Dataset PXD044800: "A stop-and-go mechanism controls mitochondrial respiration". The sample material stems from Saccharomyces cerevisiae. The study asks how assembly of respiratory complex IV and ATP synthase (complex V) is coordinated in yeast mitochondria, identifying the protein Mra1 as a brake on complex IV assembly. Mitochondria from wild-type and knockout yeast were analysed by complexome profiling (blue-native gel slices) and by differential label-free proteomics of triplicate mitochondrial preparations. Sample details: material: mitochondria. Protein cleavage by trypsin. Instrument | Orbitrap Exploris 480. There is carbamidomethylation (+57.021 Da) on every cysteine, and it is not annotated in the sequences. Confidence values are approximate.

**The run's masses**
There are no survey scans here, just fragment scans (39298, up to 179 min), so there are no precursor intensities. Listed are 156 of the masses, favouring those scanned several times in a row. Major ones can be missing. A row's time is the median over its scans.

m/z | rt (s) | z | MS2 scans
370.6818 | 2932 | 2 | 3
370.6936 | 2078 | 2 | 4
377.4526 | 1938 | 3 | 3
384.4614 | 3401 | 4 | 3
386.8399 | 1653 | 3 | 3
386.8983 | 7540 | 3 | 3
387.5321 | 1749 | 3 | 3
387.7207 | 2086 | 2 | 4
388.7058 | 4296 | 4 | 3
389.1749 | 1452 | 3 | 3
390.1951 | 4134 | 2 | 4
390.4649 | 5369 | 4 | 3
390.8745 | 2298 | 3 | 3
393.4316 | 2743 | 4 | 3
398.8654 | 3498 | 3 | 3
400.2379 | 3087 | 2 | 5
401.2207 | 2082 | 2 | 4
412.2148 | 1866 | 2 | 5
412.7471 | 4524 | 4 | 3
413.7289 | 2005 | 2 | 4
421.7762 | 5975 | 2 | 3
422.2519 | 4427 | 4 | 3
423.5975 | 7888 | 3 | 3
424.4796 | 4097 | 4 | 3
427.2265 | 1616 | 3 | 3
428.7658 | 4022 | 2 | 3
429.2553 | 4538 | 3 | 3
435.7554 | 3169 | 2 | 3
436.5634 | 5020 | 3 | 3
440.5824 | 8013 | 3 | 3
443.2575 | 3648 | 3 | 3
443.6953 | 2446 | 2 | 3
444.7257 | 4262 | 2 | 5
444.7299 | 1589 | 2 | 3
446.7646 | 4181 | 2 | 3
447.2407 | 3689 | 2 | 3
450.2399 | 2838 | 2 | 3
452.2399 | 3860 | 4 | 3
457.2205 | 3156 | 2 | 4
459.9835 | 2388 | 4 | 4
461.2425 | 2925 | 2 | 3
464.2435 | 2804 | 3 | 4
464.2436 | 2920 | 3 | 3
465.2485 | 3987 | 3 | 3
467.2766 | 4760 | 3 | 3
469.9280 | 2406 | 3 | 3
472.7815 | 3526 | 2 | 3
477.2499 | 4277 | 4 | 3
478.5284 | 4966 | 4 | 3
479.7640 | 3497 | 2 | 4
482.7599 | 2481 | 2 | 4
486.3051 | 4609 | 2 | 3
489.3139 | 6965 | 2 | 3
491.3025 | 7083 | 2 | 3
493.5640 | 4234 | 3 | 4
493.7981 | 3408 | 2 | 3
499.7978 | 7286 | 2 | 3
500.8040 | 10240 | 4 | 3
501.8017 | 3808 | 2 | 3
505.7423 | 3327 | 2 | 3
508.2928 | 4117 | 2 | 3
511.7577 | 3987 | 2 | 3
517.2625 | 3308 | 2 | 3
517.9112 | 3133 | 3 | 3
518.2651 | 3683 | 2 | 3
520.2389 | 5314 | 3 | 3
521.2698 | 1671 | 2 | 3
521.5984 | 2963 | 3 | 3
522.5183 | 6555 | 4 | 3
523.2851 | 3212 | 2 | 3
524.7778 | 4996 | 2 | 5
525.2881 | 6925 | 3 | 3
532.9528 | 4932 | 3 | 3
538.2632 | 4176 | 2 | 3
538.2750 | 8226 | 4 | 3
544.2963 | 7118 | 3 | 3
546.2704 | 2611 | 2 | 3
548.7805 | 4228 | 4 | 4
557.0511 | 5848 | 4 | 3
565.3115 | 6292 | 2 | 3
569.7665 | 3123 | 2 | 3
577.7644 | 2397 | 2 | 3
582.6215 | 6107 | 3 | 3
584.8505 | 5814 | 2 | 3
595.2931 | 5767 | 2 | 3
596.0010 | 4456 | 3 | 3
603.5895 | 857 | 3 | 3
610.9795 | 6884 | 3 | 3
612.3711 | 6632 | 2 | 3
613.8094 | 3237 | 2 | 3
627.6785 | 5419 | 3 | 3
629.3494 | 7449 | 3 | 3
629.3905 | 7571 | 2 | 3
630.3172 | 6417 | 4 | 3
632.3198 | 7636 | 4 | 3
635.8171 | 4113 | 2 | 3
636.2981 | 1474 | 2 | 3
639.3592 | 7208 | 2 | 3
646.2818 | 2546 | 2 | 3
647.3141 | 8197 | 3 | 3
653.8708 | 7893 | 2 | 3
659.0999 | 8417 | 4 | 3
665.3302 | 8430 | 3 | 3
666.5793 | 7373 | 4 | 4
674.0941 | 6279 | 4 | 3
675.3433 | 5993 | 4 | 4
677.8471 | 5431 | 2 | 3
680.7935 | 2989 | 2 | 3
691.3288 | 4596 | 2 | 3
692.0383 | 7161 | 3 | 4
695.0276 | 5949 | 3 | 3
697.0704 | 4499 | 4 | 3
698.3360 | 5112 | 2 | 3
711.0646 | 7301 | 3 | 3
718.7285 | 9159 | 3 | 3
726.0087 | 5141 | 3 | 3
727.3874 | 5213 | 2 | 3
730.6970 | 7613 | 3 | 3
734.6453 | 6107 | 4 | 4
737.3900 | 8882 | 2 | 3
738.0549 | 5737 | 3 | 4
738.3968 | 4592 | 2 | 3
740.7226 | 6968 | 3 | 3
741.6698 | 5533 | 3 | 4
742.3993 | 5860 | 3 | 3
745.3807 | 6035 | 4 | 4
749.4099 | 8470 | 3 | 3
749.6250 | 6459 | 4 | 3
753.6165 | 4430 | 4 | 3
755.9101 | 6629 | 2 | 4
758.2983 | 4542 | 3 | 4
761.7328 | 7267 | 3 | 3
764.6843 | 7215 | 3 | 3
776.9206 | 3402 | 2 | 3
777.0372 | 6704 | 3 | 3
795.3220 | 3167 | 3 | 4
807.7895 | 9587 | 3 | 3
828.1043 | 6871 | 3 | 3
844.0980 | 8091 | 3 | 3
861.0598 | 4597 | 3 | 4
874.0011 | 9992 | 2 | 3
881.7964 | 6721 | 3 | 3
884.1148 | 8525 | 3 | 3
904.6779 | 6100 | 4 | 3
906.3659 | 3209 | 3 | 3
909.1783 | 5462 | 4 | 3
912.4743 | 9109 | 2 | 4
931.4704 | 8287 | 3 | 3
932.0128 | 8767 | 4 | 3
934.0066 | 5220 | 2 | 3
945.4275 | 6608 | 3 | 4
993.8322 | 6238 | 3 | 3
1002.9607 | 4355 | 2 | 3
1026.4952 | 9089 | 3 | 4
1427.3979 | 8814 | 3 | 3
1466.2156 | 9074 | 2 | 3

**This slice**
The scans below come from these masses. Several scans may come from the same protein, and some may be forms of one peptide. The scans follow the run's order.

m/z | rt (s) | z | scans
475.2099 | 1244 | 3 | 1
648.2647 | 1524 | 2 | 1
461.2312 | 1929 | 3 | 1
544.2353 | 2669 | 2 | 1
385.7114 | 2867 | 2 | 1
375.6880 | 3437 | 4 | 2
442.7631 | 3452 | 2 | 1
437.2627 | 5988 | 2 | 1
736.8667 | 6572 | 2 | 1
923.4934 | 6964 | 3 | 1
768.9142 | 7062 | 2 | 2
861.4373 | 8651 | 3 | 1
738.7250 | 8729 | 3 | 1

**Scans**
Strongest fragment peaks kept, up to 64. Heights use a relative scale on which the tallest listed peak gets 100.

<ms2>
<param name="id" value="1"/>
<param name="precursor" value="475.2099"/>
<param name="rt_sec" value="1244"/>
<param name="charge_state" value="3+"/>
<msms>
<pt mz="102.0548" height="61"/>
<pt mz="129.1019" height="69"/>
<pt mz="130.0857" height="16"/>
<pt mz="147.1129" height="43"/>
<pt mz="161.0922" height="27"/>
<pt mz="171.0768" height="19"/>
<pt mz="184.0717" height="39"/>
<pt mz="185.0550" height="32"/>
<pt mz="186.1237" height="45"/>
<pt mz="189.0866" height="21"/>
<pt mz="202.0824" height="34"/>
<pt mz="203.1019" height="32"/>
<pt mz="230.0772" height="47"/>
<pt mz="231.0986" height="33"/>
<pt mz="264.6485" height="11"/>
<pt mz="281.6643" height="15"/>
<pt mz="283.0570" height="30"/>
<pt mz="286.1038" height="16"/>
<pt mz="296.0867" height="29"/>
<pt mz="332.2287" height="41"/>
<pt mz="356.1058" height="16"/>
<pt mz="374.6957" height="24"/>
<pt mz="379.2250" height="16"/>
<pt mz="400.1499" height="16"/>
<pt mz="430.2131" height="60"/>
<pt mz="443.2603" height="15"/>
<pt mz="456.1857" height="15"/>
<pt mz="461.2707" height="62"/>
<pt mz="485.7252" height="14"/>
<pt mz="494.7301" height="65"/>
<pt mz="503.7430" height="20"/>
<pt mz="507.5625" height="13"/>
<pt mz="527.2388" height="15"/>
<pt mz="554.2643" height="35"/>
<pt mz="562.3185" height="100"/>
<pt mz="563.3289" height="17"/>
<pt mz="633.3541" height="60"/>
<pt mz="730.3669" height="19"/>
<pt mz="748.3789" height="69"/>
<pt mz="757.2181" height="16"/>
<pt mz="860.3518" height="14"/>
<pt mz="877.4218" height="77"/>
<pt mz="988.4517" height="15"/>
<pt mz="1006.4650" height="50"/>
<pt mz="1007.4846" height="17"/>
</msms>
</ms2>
Proposed sequence: NDSTEEDATEGKK
Match confidence: very strong, 99%
Protein: Phosphatidylserine decarboxylase proenzyme 1, mitochondrial (PSD1, P39006)
Explained peaks:
- 102.0548: immonium E
- 129.1019: y1-H2O
- 130.0857: y1-NH3
- 147.1129: y1
- 161.0922: internal-ST-CO
- 171.0768: internal-ST-H2O
- 186.1237: internal-GK
- 189.0866: internal-ST
- 202.0824: a2
- 203.1019: internal-TE-CO
- 230.0772: b2
- 231.0986: internal-TE
- 281.6643: y5++
- 332.2287: y3
- 374.6957: y7++
- 400.1499: b4-H2O
- 430.2131: y8-H2O++
- 443.2603: y4-H2O
- 461.2707: y4
- 494.7301: y9-H2O++
- 503.7430: y9++
- 554.2643: y10++
- 562.3185: y5
- 633.3541: y6
- 730.3669: y7-H2O
- 748.3789: y7
- 877.4218: y8
- 988.4517: y9-H2O
- 1006.4650: y9

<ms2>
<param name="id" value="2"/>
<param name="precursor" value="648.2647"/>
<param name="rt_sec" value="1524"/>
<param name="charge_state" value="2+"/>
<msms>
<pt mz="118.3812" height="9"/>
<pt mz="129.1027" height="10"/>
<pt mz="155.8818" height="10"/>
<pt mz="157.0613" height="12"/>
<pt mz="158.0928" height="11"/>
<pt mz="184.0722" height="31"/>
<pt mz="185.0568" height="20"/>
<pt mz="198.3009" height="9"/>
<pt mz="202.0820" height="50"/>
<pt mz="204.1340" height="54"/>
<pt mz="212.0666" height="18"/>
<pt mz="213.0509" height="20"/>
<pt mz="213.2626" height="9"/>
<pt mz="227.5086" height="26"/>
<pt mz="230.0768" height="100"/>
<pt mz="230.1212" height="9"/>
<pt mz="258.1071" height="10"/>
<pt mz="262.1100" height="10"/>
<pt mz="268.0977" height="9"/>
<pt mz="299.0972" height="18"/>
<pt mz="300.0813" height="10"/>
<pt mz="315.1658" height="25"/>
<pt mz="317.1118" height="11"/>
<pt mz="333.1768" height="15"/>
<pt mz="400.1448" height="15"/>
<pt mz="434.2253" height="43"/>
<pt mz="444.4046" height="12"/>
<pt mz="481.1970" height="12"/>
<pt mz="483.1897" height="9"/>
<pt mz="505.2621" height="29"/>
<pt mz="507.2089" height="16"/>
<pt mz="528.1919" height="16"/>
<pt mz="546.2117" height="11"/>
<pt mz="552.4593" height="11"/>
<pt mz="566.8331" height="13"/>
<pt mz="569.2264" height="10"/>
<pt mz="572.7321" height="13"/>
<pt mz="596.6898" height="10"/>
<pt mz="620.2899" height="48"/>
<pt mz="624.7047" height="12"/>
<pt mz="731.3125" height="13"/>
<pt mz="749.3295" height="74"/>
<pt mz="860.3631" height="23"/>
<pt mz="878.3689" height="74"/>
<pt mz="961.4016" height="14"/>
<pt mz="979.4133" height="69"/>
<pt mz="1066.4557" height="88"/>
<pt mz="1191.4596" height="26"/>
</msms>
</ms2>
Relative to scan 1, the neutral mass is about 128.09 Da lighter. Shared peaks include that scan's b2. Shifted by that mass: that scan's y3 to 204.1340 (y2 here), y4 to 333.1768 (y3 here), y5 to 434.2253 (y4 here), y6 to 505.2621 (y5 here), y7 to 620.2899 (y6 here).
Proposed sequence: NDSTEEDATEGK
Match confidence: very strong, 99%
Protein: Phosphatidylserine decarboxylase proenzyme 1, mitochondrial (PSD1, P39006)
Explained peaks:
- 129.1027: y1-H2O
- 202.0820: a2
- 204.1340: y2
- 212.0666: b2-H2O
- 213.0509: b2-NH3
- 230.0768: b2
- 299.0972: b3-H2O
- 300.0813: b3-NH3
- 315.1658: y3-H2O
- 317.1118: b3
- 333.1768: y3
- 400.1448: b4-H2O
- 434.2253: y4
- 505.2621: y5
- 620.2899: y6
- 731.3125: y7-H2O
- 749.3295: y7
- 860.3631: y8-H2O
- 878.3689: y8
- 961.4016: y9-H2O
- 979.4133: y9
- 1066.4557: y10

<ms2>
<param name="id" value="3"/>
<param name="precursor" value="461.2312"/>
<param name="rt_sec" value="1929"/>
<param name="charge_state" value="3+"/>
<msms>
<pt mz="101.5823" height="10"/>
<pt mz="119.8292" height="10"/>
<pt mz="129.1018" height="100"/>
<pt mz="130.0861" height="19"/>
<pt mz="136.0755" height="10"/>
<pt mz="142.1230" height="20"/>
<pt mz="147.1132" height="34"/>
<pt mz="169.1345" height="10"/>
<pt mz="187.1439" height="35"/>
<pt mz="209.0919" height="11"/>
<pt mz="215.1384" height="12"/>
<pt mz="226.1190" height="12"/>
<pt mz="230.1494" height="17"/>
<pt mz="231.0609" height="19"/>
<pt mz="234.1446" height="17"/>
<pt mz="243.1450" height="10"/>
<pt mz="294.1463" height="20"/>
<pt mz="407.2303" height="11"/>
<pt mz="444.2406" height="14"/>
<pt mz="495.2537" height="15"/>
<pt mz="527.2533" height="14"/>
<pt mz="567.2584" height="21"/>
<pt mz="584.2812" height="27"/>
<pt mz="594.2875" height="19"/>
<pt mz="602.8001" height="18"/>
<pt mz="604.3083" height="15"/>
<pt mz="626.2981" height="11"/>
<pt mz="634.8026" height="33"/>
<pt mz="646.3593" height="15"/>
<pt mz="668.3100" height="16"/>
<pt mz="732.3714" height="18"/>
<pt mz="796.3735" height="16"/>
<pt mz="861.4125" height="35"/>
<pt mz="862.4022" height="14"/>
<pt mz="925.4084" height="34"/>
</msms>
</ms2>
Proposed sequence: LTNKEQTCIM[+15.9949]K
Match confidence: very strong, 99%
Protein: Mitochondrial import inner membrane translocase subunit TIM9 (TIM9, O74700)
Explained peaks:
- 129.1018: y1-H2O
- 130.0861: y1-NH3
- 147.1132: y1
- 187.1439: a2
- 215.1384: b2
- 230.1494: y2-CH4SO
- 243.1450: internal-NK
- 294.1463: y2
- 407.2303: y3
- 495.2537: y8-CH4SO++
- 527.2533: y8++
- 567.2584: y4
- 584.2812: y9++
- 602.8001: y10-CH4SO++
- 604.3083: y5-CH4SO
- 626.2981: y10-NH3++
- 634.8026: y10++
- 668.3100: y5
- 732.3714: y6-CH4SO
- 796.3735: y6
- 861.4125: y7-CH4SO
- 925.4084: y7

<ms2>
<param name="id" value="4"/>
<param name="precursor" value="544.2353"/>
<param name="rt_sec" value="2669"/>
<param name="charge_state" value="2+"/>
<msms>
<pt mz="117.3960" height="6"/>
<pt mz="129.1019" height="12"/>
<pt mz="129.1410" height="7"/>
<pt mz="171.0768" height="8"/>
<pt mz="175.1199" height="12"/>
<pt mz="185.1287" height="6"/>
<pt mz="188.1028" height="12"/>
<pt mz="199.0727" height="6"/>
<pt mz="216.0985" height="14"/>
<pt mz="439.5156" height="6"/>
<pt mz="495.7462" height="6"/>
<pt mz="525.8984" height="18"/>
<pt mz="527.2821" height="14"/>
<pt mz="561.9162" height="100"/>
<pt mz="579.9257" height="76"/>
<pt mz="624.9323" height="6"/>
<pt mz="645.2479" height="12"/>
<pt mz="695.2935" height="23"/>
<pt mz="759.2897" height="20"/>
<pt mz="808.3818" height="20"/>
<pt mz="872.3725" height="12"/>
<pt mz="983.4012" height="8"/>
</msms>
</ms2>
Proposed sequence: NTLNCM[+15.9949]YR
Match confidence: strong, 90%
Protein: Uncharacterized mitochondrial carrier YFR045W (YFR045W, P43617) (or a close relative)
Explained peaks:
- 175.1199: y1
- 188.1028: a2
- 199.0727: b2-NH3
- 216.0985: b2
- 645.2479: y4
- 695.2935: y5-CH4SO
- 759.2897: y5
- 808.3818: y6-CH4SO
- 872.3725: y6

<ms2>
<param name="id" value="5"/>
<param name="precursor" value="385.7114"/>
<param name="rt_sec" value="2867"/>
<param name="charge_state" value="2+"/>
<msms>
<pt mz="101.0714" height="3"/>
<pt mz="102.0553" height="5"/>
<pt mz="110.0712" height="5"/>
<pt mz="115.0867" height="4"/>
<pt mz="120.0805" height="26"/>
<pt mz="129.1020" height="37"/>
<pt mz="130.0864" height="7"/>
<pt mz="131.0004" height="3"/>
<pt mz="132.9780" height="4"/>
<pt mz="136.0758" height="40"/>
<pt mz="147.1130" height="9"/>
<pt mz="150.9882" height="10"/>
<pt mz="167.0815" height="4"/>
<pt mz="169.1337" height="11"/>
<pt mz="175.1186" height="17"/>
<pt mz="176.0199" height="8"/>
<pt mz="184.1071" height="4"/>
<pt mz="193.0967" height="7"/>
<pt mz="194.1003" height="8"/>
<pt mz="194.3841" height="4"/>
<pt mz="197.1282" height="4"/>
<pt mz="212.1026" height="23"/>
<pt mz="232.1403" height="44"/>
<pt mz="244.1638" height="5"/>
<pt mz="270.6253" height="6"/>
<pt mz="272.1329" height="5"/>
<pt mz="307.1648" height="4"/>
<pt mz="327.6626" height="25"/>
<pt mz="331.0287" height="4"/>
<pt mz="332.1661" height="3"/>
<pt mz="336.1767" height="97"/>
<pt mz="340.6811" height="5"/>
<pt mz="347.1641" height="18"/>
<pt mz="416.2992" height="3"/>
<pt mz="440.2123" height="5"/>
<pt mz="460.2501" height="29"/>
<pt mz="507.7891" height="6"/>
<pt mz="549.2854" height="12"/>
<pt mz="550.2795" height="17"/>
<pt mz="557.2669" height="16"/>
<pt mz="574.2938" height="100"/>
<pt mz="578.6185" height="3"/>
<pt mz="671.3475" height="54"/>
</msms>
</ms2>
Proposed sequence: VPNLDGR
Match confidence: very strong, 99%
Protein: Protein FMP25, mitochondrial (FMP25, Q08023)
Explained peaks:
- 169.1337: a2
- 175.1186: y1
- 184.1071: internal-PN-CO
- 197.1282: b2
- 212.1026: internal-PN
- 232.1403: y2
- 327.6626: y6-NH3++
- 336.1767: y6++
- 347.1641: y3
- 440.2123: internal-PNLD
- 460.2501: y4
- 557.2669: y5-NH3
- 574.2938: y5
- 671.3475: y6

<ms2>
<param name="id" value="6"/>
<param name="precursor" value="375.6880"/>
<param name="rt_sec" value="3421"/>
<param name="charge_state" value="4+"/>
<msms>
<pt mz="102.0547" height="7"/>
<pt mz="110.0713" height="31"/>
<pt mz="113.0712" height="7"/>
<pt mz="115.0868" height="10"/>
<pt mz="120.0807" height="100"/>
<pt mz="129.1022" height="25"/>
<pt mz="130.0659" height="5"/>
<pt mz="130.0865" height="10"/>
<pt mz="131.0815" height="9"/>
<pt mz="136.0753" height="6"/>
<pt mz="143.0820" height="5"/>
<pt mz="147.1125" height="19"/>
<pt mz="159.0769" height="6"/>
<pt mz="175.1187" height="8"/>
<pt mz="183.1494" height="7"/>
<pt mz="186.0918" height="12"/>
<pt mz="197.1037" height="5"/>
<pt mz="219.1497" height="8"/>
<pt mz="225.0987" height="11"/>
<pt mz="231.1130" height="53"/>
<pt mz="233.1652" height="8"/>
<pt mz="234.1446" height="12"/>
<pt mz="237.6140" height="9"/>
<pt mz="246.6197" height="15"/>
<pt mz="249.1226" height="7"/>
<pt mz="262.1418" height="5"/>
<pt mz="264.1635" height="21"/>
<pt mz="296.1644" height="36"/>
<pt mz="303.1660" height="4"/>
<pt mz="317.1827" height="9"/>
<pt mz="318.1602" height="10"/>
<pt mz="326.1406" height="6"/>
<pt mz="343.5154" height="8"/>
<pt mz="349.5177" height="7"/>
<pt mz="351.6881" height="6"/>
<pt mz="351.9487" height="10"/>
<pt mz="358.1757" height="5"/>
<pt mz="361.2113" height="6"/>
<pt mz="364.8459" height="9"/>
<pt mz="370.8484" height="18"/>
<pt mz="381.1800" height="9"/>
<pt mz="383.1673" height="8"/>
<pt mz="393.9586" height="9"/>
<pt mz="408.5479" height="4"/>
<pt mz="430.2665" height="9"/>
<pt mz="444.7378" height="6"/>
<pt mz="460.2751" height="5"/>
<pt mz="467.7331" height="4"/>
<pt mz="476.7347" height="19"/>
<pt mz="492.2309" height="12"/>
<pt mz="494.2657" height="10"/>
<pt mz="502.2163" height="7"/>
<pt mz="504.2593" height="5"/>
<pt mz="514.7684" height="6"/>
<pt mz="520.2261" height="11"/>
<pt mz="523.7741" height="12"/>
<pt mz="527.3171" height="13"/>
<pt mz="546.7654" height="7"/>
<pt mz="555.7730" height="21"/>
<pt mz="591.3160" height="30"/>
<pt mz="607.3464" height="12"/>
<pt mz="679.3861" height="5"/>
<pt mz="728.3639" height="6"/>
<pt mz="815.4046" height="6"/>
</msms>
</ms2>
Proposed sequence: EFLGTHSHPLM[+15.9949]SK
Match confidence: very strong, 99%
Protein: Phosphatidylserine decarboxylase proenzyme 1, mitochondrial (PSD1, P39006)
Explained peaks:
- 102.0547: a1
- 110.0713: immonium H
- 120.0807: immonium F
- 129.1022: y1-H2O
- 130.0865: y1-NH3
- 131.0815: internal-GT-CO
- 147.1125: y1
- 159.0769: internal-GT
- 197.1037: internal-HS-CO
- 225.0987: internal-HS
- 234.1446: y2
- 249.1226: a2
- 264.1635: y5-CH4SO++
- 296.1644: y5++
- 317.1827: y3-CH4SO
- 318.1602: y8+++
- 370.8484: y10+++
- 381.1800: y3
- 383.1673: internal-GTHS
- 408.5479: y11+++
- 430.2665: y4-CH4SO
- 444.7378: y8-CH4SO++
- 467.7331: y8-H2O++
- 476.7347: y8++
- 494.2657: y4
- 523.7741: y10-CH4SO++
- 527.3171: y5-CH4SO
- 546.7654: y10-H2O++
- 555.7730: y10++
- 591.3160: y5
- 728.3639: y6
- 815.4046: y7

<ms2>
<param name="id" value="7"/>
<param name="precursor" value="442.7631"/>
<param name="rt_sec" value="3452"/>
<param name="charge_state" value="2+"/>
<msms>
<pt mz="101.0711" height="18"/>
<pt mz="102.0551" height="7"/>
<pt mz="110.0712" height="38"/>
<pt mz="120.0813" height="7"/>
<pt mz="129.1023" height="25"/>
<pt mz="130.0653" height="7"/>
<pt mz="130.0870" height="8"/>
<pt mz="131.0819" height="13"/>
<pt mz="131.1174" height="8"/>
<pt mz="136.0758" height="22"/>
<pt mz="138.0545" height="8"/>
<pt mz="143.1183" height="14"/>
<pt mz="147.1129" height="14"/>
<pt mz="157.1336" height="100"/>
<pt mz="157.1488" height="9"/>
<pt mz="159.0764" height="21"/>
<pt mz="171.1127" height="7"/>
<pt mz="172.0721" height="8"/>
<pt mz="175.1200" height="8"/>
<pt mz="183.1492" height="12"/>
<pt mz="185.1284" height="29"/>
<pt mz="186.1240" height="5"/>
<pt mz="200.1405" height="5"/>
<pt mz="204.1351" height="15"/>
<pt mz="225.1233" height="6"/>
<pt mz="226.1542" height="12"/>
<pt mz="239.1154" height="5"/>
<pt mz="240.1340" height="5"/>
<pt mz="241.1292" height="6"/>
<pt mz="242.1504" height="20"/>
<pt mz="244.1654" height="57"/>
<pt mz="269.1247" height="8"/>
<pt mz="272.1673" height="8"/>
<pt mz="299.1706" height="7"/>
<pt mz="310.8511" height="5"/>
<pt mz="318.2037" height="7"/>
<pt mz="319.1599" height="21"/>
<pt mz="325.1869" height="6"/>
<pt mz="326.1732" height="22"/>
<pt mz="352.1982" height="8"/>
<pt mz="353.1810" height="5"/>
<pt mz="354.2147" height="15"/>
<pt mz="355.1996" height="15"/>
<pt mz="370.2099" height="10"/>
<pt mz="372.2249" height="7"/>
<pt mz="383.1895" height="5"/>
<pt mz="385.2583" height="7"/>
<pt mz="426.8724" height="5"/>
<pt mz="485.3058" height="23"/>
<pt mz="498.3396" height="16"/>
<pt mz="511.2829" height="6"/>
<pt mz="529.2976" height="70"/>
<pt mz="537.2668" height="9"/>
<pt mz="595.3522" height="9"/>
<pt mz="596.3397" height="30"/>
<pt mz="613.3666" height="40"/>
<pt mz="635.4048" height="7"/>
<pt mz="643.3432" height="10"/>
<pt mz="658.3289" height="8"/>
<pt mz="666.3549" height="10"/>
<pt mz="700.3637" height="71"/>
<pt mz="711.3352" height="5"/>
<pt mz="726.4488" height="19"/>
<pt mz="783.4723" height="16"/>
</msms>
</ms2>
Proposed sequence: TGLQLQPK
Match confidence: very strong, 99%
Protein: Uncharacterized mitochondrial carrier YFR045W (YFR045W, P43617) (or a close relative)
Explained peaks:
- 101.0711: immonium Q
- 129.1023: y1-H2O
- 130.0870: y1-NH3
- 131.0819: a2
- 147.1129: y1
- 159.0764: b2
- 226.1542: y2-H2O
- 244.1654: y2
- 299.1706: internal-GLQ
- 354.2147: y3-H2O
- 355.1996: y3-NH3
- 370.2099: internal-QLQ
- 372.2249: y3
- 383.1895: b4-NH3
- 485.3058: y4
- 596.3397: y5-NH3
- 613.3666: y5
- 726.4488: y6
- 783.4723: y7

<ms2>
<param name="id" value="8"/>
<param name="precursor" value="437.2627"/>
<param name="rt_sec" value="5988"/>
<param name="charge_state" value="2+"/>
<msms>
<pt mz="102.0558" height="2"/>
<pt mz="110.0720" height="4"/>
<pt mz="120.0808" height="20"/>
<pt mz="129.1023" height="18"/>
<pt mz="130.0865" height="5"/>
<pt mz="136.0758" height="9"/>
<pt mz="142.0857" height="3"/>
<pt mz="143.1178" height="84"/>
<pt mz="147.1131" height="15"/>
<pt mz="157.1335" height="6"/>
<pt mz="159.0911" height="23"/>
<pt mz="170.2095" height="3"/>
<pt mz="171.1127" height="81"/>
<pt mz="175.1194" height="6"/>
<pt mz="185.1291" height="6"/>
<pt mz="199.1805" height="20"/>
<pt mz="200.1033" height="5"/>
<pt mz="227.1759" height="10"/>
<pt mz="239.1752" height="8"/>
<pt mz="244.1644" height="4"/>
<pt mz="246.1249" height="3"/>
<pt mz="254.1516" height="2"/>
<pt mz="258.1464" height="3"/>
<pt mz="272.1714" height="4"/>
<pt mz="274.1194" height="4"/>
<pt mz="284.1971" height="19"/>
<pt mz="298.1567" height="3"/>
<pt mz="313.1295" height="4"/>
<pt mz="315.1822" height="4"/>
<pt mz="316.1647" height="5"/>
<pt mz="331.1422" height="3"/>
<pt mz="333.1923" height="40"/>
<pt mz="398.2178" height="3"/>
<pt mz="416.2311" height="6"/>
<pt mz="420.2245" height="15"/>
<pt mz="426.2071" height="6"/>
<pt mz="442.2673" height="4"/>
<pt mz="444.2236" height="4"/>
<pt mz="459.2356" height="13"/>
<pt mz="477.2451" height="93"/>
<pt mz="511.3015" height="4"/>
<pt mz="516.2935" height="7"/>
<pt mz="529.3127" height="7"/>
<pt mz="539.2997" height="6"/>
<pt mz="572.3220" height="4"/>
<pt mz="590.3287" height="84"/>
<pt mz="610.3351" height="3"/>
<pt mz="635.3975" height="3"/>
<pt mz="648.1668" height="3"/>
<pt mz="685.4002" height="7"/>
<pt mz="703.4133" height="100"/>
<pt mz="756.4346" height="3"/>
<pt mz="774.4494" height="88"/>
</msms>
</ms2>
Proposed sequence: VALLGSWK
Match confidence: very strong, 99%
Protein: Phosphatidylserine decarboxylase proenzyme 1, mitochondrial (PSD1, P39006)
Explained peaks:
- 129.1023: y1-H2O
- 130.0865: y1-NH3
- 143.1178: a2
- 147.1131: y1
- 157.1335: internal-AL-CO
- 159.0911: immonium W
- 171.1127: b2
- 185.1291: internal-AL
- 199.1805: internal-LL-CO
- 227.1759: internal-LL
- 246.1249: internal-SW-CO
- 258.1464: internal-LGS
- 274.1194: internal-SW
- 284.1971: b3
- 313.1295: internal-GSW-H2O
- 315.1822: y2-H2O
- 316.1647: y2-NH3
- 331.1422: internal-GSW
- 333.1923: y2
- 420.2245: y3
- 444.2236: internal-LGSW
- 459.2356: y4-H2O
- 477.2451: y4
- 572.3220: y5-H2O
- 590.3287: y5
- 685.4002: y6-H2O
- 703.4133: y6
- 756.4346: y7-H2O
- 774.4494: y7

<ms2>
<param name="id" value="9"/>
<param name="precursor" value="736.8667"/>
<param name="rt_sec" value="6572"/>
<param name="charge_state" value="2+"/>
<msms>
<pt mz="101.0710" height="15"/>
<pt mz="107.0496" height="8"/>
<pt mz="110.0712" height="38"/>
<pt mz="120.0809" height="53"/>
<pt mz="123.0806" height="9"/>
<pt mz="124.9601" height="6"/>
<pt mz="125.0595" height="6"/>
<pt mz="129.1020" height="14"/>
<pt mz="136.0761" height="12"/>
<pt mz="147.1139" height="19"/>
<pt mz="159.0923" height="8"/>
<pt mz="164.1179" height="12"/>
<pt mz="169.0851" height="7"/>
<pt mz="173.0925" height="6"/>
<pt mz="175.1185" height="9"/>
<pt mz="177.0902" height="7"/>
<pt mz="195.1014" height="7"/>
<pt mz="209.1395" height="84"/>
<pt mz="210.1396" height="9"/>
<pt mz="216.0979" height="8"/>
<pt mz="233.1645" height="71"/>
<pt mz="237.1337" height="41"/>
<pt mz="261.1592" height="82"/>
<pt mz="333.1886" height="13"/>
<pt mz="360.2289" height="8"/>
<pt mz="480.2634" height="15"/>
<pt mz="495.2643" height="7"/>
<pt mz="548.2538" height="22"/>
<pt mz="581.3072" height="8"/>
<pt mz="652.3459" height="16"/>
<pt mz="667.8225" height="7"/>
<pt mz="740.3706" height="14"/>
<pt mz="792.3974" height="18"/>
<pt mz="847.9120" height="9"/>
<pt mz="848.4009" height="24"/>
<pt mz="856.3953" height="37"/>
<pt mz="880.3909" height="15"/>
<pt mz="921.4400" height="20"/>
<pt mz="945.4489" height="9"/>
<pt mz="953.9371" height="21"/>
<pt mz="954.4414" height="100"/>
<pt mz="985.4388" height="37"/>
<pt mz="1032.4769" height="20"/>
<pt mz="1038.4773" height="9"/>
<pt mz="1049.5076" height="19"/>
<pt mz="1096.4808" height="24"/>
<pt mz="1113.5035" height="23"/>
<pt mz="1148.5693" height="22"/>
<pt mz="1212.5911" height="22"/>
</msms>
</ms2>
Proposed sequence: IFVQEGM[+15.9949]ATFWK
Match confidence: very strong, 99%
Protein: Uncharacterized mitochondrial carrier YFR045W (YFR045W, P43617) (or a close relative)
Explained peaks:
- 101.0710: immonium Q
- 120.0809: immonium F
- 129.1020: y1-H2O
- 147.1139: y1
- 159.0923: immonium W
- 173.0925: internal-AT
- 233.1645: a2
- 261.1592: b2
- 333.1886: y2
- 360.2289: b3
- 480.2634: y3
- 548.2538: y9-H2O++
- 581.3072: y4
- 652.3459: y5
- 856.3953: y7
- 985.4388: y8
- 1049.5076: y9-CH4SO
- 1096.4808: y9-NH3
- 1113.5035: y9
- 1148.5693: y10-CH4SO
- 1212.5911: y10

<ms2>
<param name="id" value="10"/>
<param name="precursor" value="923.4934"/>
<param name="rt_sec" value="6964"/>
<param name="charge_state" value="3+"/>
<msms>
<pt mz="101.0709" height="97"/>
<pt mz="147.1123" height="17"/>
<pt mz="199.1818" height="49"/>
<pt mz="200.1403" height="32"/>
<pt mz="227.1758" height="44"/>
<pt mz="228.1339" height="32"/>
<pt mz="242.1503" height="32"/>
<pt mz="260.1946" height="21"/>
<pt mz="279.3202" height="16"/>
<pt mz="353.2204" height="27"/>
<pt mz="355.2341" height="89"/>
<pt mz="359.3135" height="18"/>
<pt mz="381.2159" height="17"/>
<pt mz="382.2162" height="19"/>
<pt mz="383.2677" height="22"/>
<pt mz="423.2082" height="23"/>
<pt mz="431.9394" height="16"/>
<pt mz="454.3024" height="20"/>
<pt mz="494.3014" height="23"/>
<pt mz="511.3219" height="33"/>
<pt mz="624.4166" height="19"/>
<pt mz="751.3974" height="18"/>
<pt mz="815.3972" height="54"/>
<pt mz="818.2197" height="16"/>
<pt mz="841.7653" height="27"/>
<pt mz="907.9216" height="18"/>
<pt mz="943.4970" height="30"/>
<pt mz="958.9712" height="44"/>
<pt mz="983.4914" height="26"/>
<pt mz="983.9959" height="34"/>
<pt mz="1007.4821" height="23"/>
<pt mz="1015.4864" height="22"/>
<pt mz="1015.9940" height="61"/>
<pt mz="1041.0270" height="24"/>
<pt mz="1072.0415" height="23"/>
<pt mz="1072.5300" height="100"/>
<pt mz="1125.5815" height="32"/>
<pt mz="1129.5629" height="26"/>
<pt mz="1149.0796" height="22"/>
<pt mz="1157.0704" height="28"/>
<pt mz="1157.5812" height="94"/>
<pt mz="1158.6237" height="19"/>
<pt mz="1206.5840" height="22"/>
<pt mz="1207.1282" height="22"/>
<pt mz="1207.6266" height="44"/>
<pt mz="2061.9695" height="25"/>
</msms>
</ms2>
Proposed sequence: ILQVGIINSETGEIEQVKGM[+15.9949]TYSIK picked at isotope +2
Match confidence: weak, 45%
Other contenders: ILQVGIINSETGEIEQ[+0.9840]VKGM[+15.9949]TYSIK picked at isotope +1 (very weak, 25%); ILQVGIIN[+0.9840]SETGEIEQVKGM[+15.9949]TYSIK picked at isotope +1 (very weak, 20%)
Protein: Phosphatidylserine decarboxylase proenzyme 1, mitochondrial (PSD1, P39006)
Explained peaks (first sequence):
- 101.0709: immonium Q
- 147.1123: y1
- 199.1818: a2
- 227.1758: b2
- 260.1946: y2
- 355.2341: b3
- 383.2677: internal-VGII
- 454.3024: b4
- 494.3014: b5-NH3
- 511.3219: b5
- 624.4166: b6
- 751.3974: y7-CH4SO
- 815.3972: y7
- 943.4970: y8
- 983.4914: y18-CH4SO++
- 983.9959: y18-CH4SO++ isotope
- 1015.4864: y18++
- 1015.9940: y18++ isotope
- 1072.0415: y19++
- 1157.0704: y21++
- 1157.5812: y21++ isotope

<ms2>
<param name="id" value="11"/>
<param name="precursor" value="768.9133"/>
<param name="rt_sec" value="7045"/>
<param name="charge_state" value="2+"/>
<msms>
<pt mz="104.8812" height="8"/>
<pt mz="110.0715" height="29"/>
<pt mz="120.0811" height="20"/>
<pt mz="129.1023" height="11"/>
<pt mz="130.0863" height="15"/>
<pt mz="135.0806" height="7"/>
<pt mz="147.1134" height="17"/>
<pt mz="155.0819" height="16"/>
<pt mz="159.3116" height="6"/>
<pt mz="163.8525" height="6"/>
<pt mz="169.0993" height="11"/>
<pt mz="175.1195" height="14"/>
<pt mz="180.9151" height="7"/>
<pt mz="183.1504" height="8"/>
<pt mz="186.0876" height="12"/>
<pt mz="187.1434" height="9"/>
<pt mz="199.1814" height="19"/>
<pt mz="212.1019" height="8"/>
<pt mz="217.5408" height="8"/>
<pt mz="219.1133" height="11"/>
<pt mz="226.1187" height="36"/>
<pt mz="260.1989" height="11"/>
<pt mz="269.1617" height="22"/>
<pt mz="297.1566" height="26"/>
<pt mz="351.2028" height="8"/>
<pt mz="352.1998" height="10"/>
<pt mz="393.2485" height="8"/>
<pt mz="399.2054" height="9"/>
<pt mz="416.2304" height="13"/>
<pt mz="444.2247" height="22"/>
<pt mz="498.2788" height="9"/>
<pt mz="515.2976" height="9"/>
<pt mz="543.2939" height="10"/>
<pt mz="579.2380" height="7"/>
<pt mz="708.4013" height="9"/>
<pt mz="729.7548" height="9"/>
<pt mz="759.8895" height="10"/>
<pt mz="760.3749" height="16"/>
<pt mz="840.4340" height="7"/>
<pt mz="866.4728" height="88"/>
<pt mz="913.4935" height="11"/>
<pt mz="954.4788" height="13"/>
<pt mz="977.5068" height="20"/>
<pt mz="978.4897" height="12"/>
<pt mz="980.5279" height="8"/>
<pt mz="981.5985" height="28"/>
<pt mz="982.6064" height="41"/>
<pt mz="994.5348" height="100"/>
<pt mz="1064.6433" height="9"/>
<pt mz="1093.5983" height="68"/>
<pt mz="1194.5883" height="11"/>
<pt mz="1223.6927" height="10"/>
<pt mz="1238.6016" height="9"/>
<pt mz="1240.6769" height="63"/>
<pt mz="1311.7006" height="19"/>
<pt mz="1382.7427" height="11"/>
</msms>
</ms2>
Proposed sequence: GPAAFVQGTTATIFR
Match confidence: very strong, 99%
Protein: Uncharacterized mitochondrial carrier YFR045W (YFR045W, P43617) (or a close relative)
Explained peaks:
- 120.0811: immonium F
- 155.0819: b2
- 169.0993: internal-PA
- 175.1195: y1
- 186.0876: internal-QG
- 219.1133: internal-AF
- 226.1187: b3
- 269.1617: a4
- 297.1566: b4
- 416.2304: a5
- 444.2247: b5
- 515.2976: a6
- 543.2939: b6
- 708.4013: y6
- 866.4728: y8
- 977.5068: y9-NH3
- 994.5348: y9
- 1093.5983: y10
- 1240.6769: y11
- 1311.7006: y12
- 1382.7427: y13

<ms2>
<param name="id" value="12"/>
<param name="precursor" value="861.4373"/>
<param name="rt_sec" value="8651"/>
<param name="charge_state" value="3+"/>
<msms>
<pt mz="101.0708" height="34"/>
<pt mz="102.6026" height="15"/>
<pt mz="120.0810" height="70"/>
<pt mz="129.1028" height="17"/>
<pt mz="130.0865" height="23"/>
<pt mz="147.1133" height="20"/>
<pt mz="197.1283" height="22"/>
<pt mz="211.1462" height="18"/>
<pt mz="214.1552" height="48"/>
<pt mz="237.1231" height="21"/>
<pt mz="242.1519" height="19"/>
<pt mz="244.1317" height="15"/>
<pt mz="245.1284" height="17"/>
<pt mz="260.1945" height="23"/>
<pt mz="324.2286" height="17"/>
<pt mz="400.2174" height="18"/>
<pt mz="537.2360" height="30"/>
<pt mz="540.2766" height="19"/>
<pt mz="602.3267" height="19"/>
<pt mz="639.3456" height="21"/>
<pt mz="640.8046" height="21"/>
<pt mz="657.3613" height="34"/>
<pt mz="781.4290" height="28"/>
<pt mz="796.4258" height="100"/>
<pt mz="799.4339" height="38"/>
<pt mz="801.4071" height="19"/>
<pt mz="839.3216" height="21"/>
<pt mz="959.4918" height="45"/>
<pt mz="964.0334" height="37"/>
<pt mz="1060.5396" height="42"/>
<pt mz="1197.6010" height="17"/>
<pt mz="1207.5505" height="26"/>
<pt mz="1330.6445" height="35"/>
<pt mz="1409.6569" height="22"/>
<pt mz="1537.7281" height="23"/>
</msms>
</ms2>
Proposed sequence: QITAGSVAAVFQTTM[+15.9949]TYPFEYLK
Match confidence: strong, 90%
Protein: Uncharacterized mitochondrial carrier YFR045W (YFR045W, P43617) (or a close relative)
Explained peaks:
- 101.0708: a1
- 120.0810: immonium F
- 129.1028: y1-H2O
- 130.0865: y1-NH3
- 147.1133: y1
- 214.1552: a2
- 242.1519: b2
- 244.1317: internal-GSV
- 245.1284: internal-PF
- 260.1945: y2
- 537.2360: internal-YPFE
- 540.2766: b6-H2O
- 639.3456: b7-H2O
- 657.3613: b7
- 781.4290: b9-H2O
- 796.4258: y6
- 799.4339: b9
- 959.4918: y7
- 1060.5396: y8
- 1537.7281: y12

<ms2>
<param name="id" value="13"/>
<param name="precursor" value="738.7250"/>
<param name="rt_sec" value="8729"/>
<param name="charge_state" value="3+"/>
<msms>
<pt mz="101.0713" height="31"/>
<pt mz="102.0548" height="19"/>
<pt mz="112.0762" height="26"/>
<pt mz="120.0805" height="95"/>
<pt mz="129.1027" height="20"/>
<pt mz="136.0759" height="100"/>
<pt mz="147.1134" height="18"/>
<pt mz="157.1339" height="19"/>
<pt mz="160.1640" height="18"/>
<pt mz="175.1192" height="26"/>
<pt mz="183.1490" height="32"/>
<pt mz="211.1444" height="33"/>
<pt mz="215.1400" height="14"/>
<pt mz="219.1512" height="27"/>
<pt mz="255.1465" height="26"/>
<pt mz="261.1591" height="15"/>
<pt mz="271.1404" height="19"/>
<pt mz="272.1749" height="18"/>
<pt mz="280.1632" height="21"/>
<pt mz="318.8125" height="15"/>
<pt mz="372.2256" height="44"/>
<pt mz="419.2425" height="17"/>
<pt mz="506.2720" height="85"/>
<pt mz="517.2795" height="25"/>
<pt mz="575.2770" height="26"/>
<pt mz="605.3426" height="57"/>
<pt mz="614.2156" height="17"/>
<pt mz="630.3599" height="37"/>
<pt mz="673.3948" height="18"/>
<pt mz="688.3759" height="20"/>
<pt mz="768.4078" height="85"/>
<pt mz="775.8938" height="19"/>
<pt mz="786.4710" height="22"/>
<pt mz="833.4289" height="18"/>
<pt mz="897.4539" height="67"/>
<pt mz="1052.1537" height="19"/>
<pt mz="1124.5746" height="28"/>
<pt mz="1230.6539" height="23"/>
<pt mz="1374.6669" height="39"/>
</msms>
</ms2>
Proposed sequence: FGQLALPISYNLEYVSFPR
Match confidence: very strong, 99%
Protein: Protein FMP25, mitochondrial (FMP25, Q08023)
Explained peaks:
- 101.0713: immonium Q
- 102.0548: immonium E
- 120.0805: immonium F
- 136.0759: immonium Y
- 175.1192: y1
- 183.1490: internal-LP-CO
- 211.1444: internal-LP
- 255.1465: y2-NH3
- 272.1749: y2
- 419.2425: y3
- 506.2720: y4
- 517.2795: b5
- 605.3426: y5
- 630.3599: b6
- 768.4078: y6
- 897.4539: y7
- 1124.5746: y9
- 1374.6669: y11

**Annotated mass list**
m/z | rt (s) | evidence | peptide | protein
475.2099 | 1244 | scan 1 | NDSTEEDATEGKK | PSD1
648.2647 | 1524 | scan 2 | NDSTEEDATEGK | PSD1
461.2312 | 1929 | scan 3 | LTNKEQTCIM[+15.9949]K | TIM9
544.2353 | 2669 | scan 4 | NTLNCM[+15.9949]YR | YFR045W (or a close relative)
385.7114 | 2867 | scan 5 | VPNLDGR | FMP25
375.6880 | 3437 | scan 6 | EFLGTHSHPLM[+15.9949]SK | PSD1
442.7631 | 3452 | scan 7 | TGLQLQPK | YFR045W (or a close relative)
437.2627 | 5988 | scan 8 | VALLGSWK | PSD1
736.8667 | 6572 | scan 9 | IFVQEGM[+15.9949]ATFWK | YFR045W (or a close relative)
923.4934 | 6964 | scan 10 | ILQVGIINSETGEIEQVKGM[+15.9949]TYSIK picked at isotope +2 (uncertain) | PSD1
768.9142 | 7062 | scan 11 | GPAAFVQGTTATIFR | YFR045W (or a close relative)
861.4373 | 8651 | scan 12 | QITAGSVAAVFQTTM[+15.9949]TYPFEYLK | YFR045W (or a close relative)
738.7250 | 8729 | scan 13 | FGQLALPISYNLEYVSFPR | FMP25

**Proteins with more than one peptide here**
- Scans 1, 2, 6, 8 and 10: 5 peptides of Phosphatidylserine decarboxylase proenzyme 1, mitochondrial (PSD1, P39006). These scans cover residues 98-110, 213-250 and 386-393 of its 500 residues.
- Scans 4, 7, 9, 11 and 12: 5 peptides of Uncharacterized mitochondrial carrier YFR045W (YFR045W, P43617). These scans cover residues 11-41, 179-193 and 257-276 of its 309 residues. Each could also come from a close relative.
- Scans 5 and 13: 2 peptides of Protein FMP25, mitochondrial (FMP25, Q08023). These scans cover residues 179-185 and 401-419 of its 583 residues.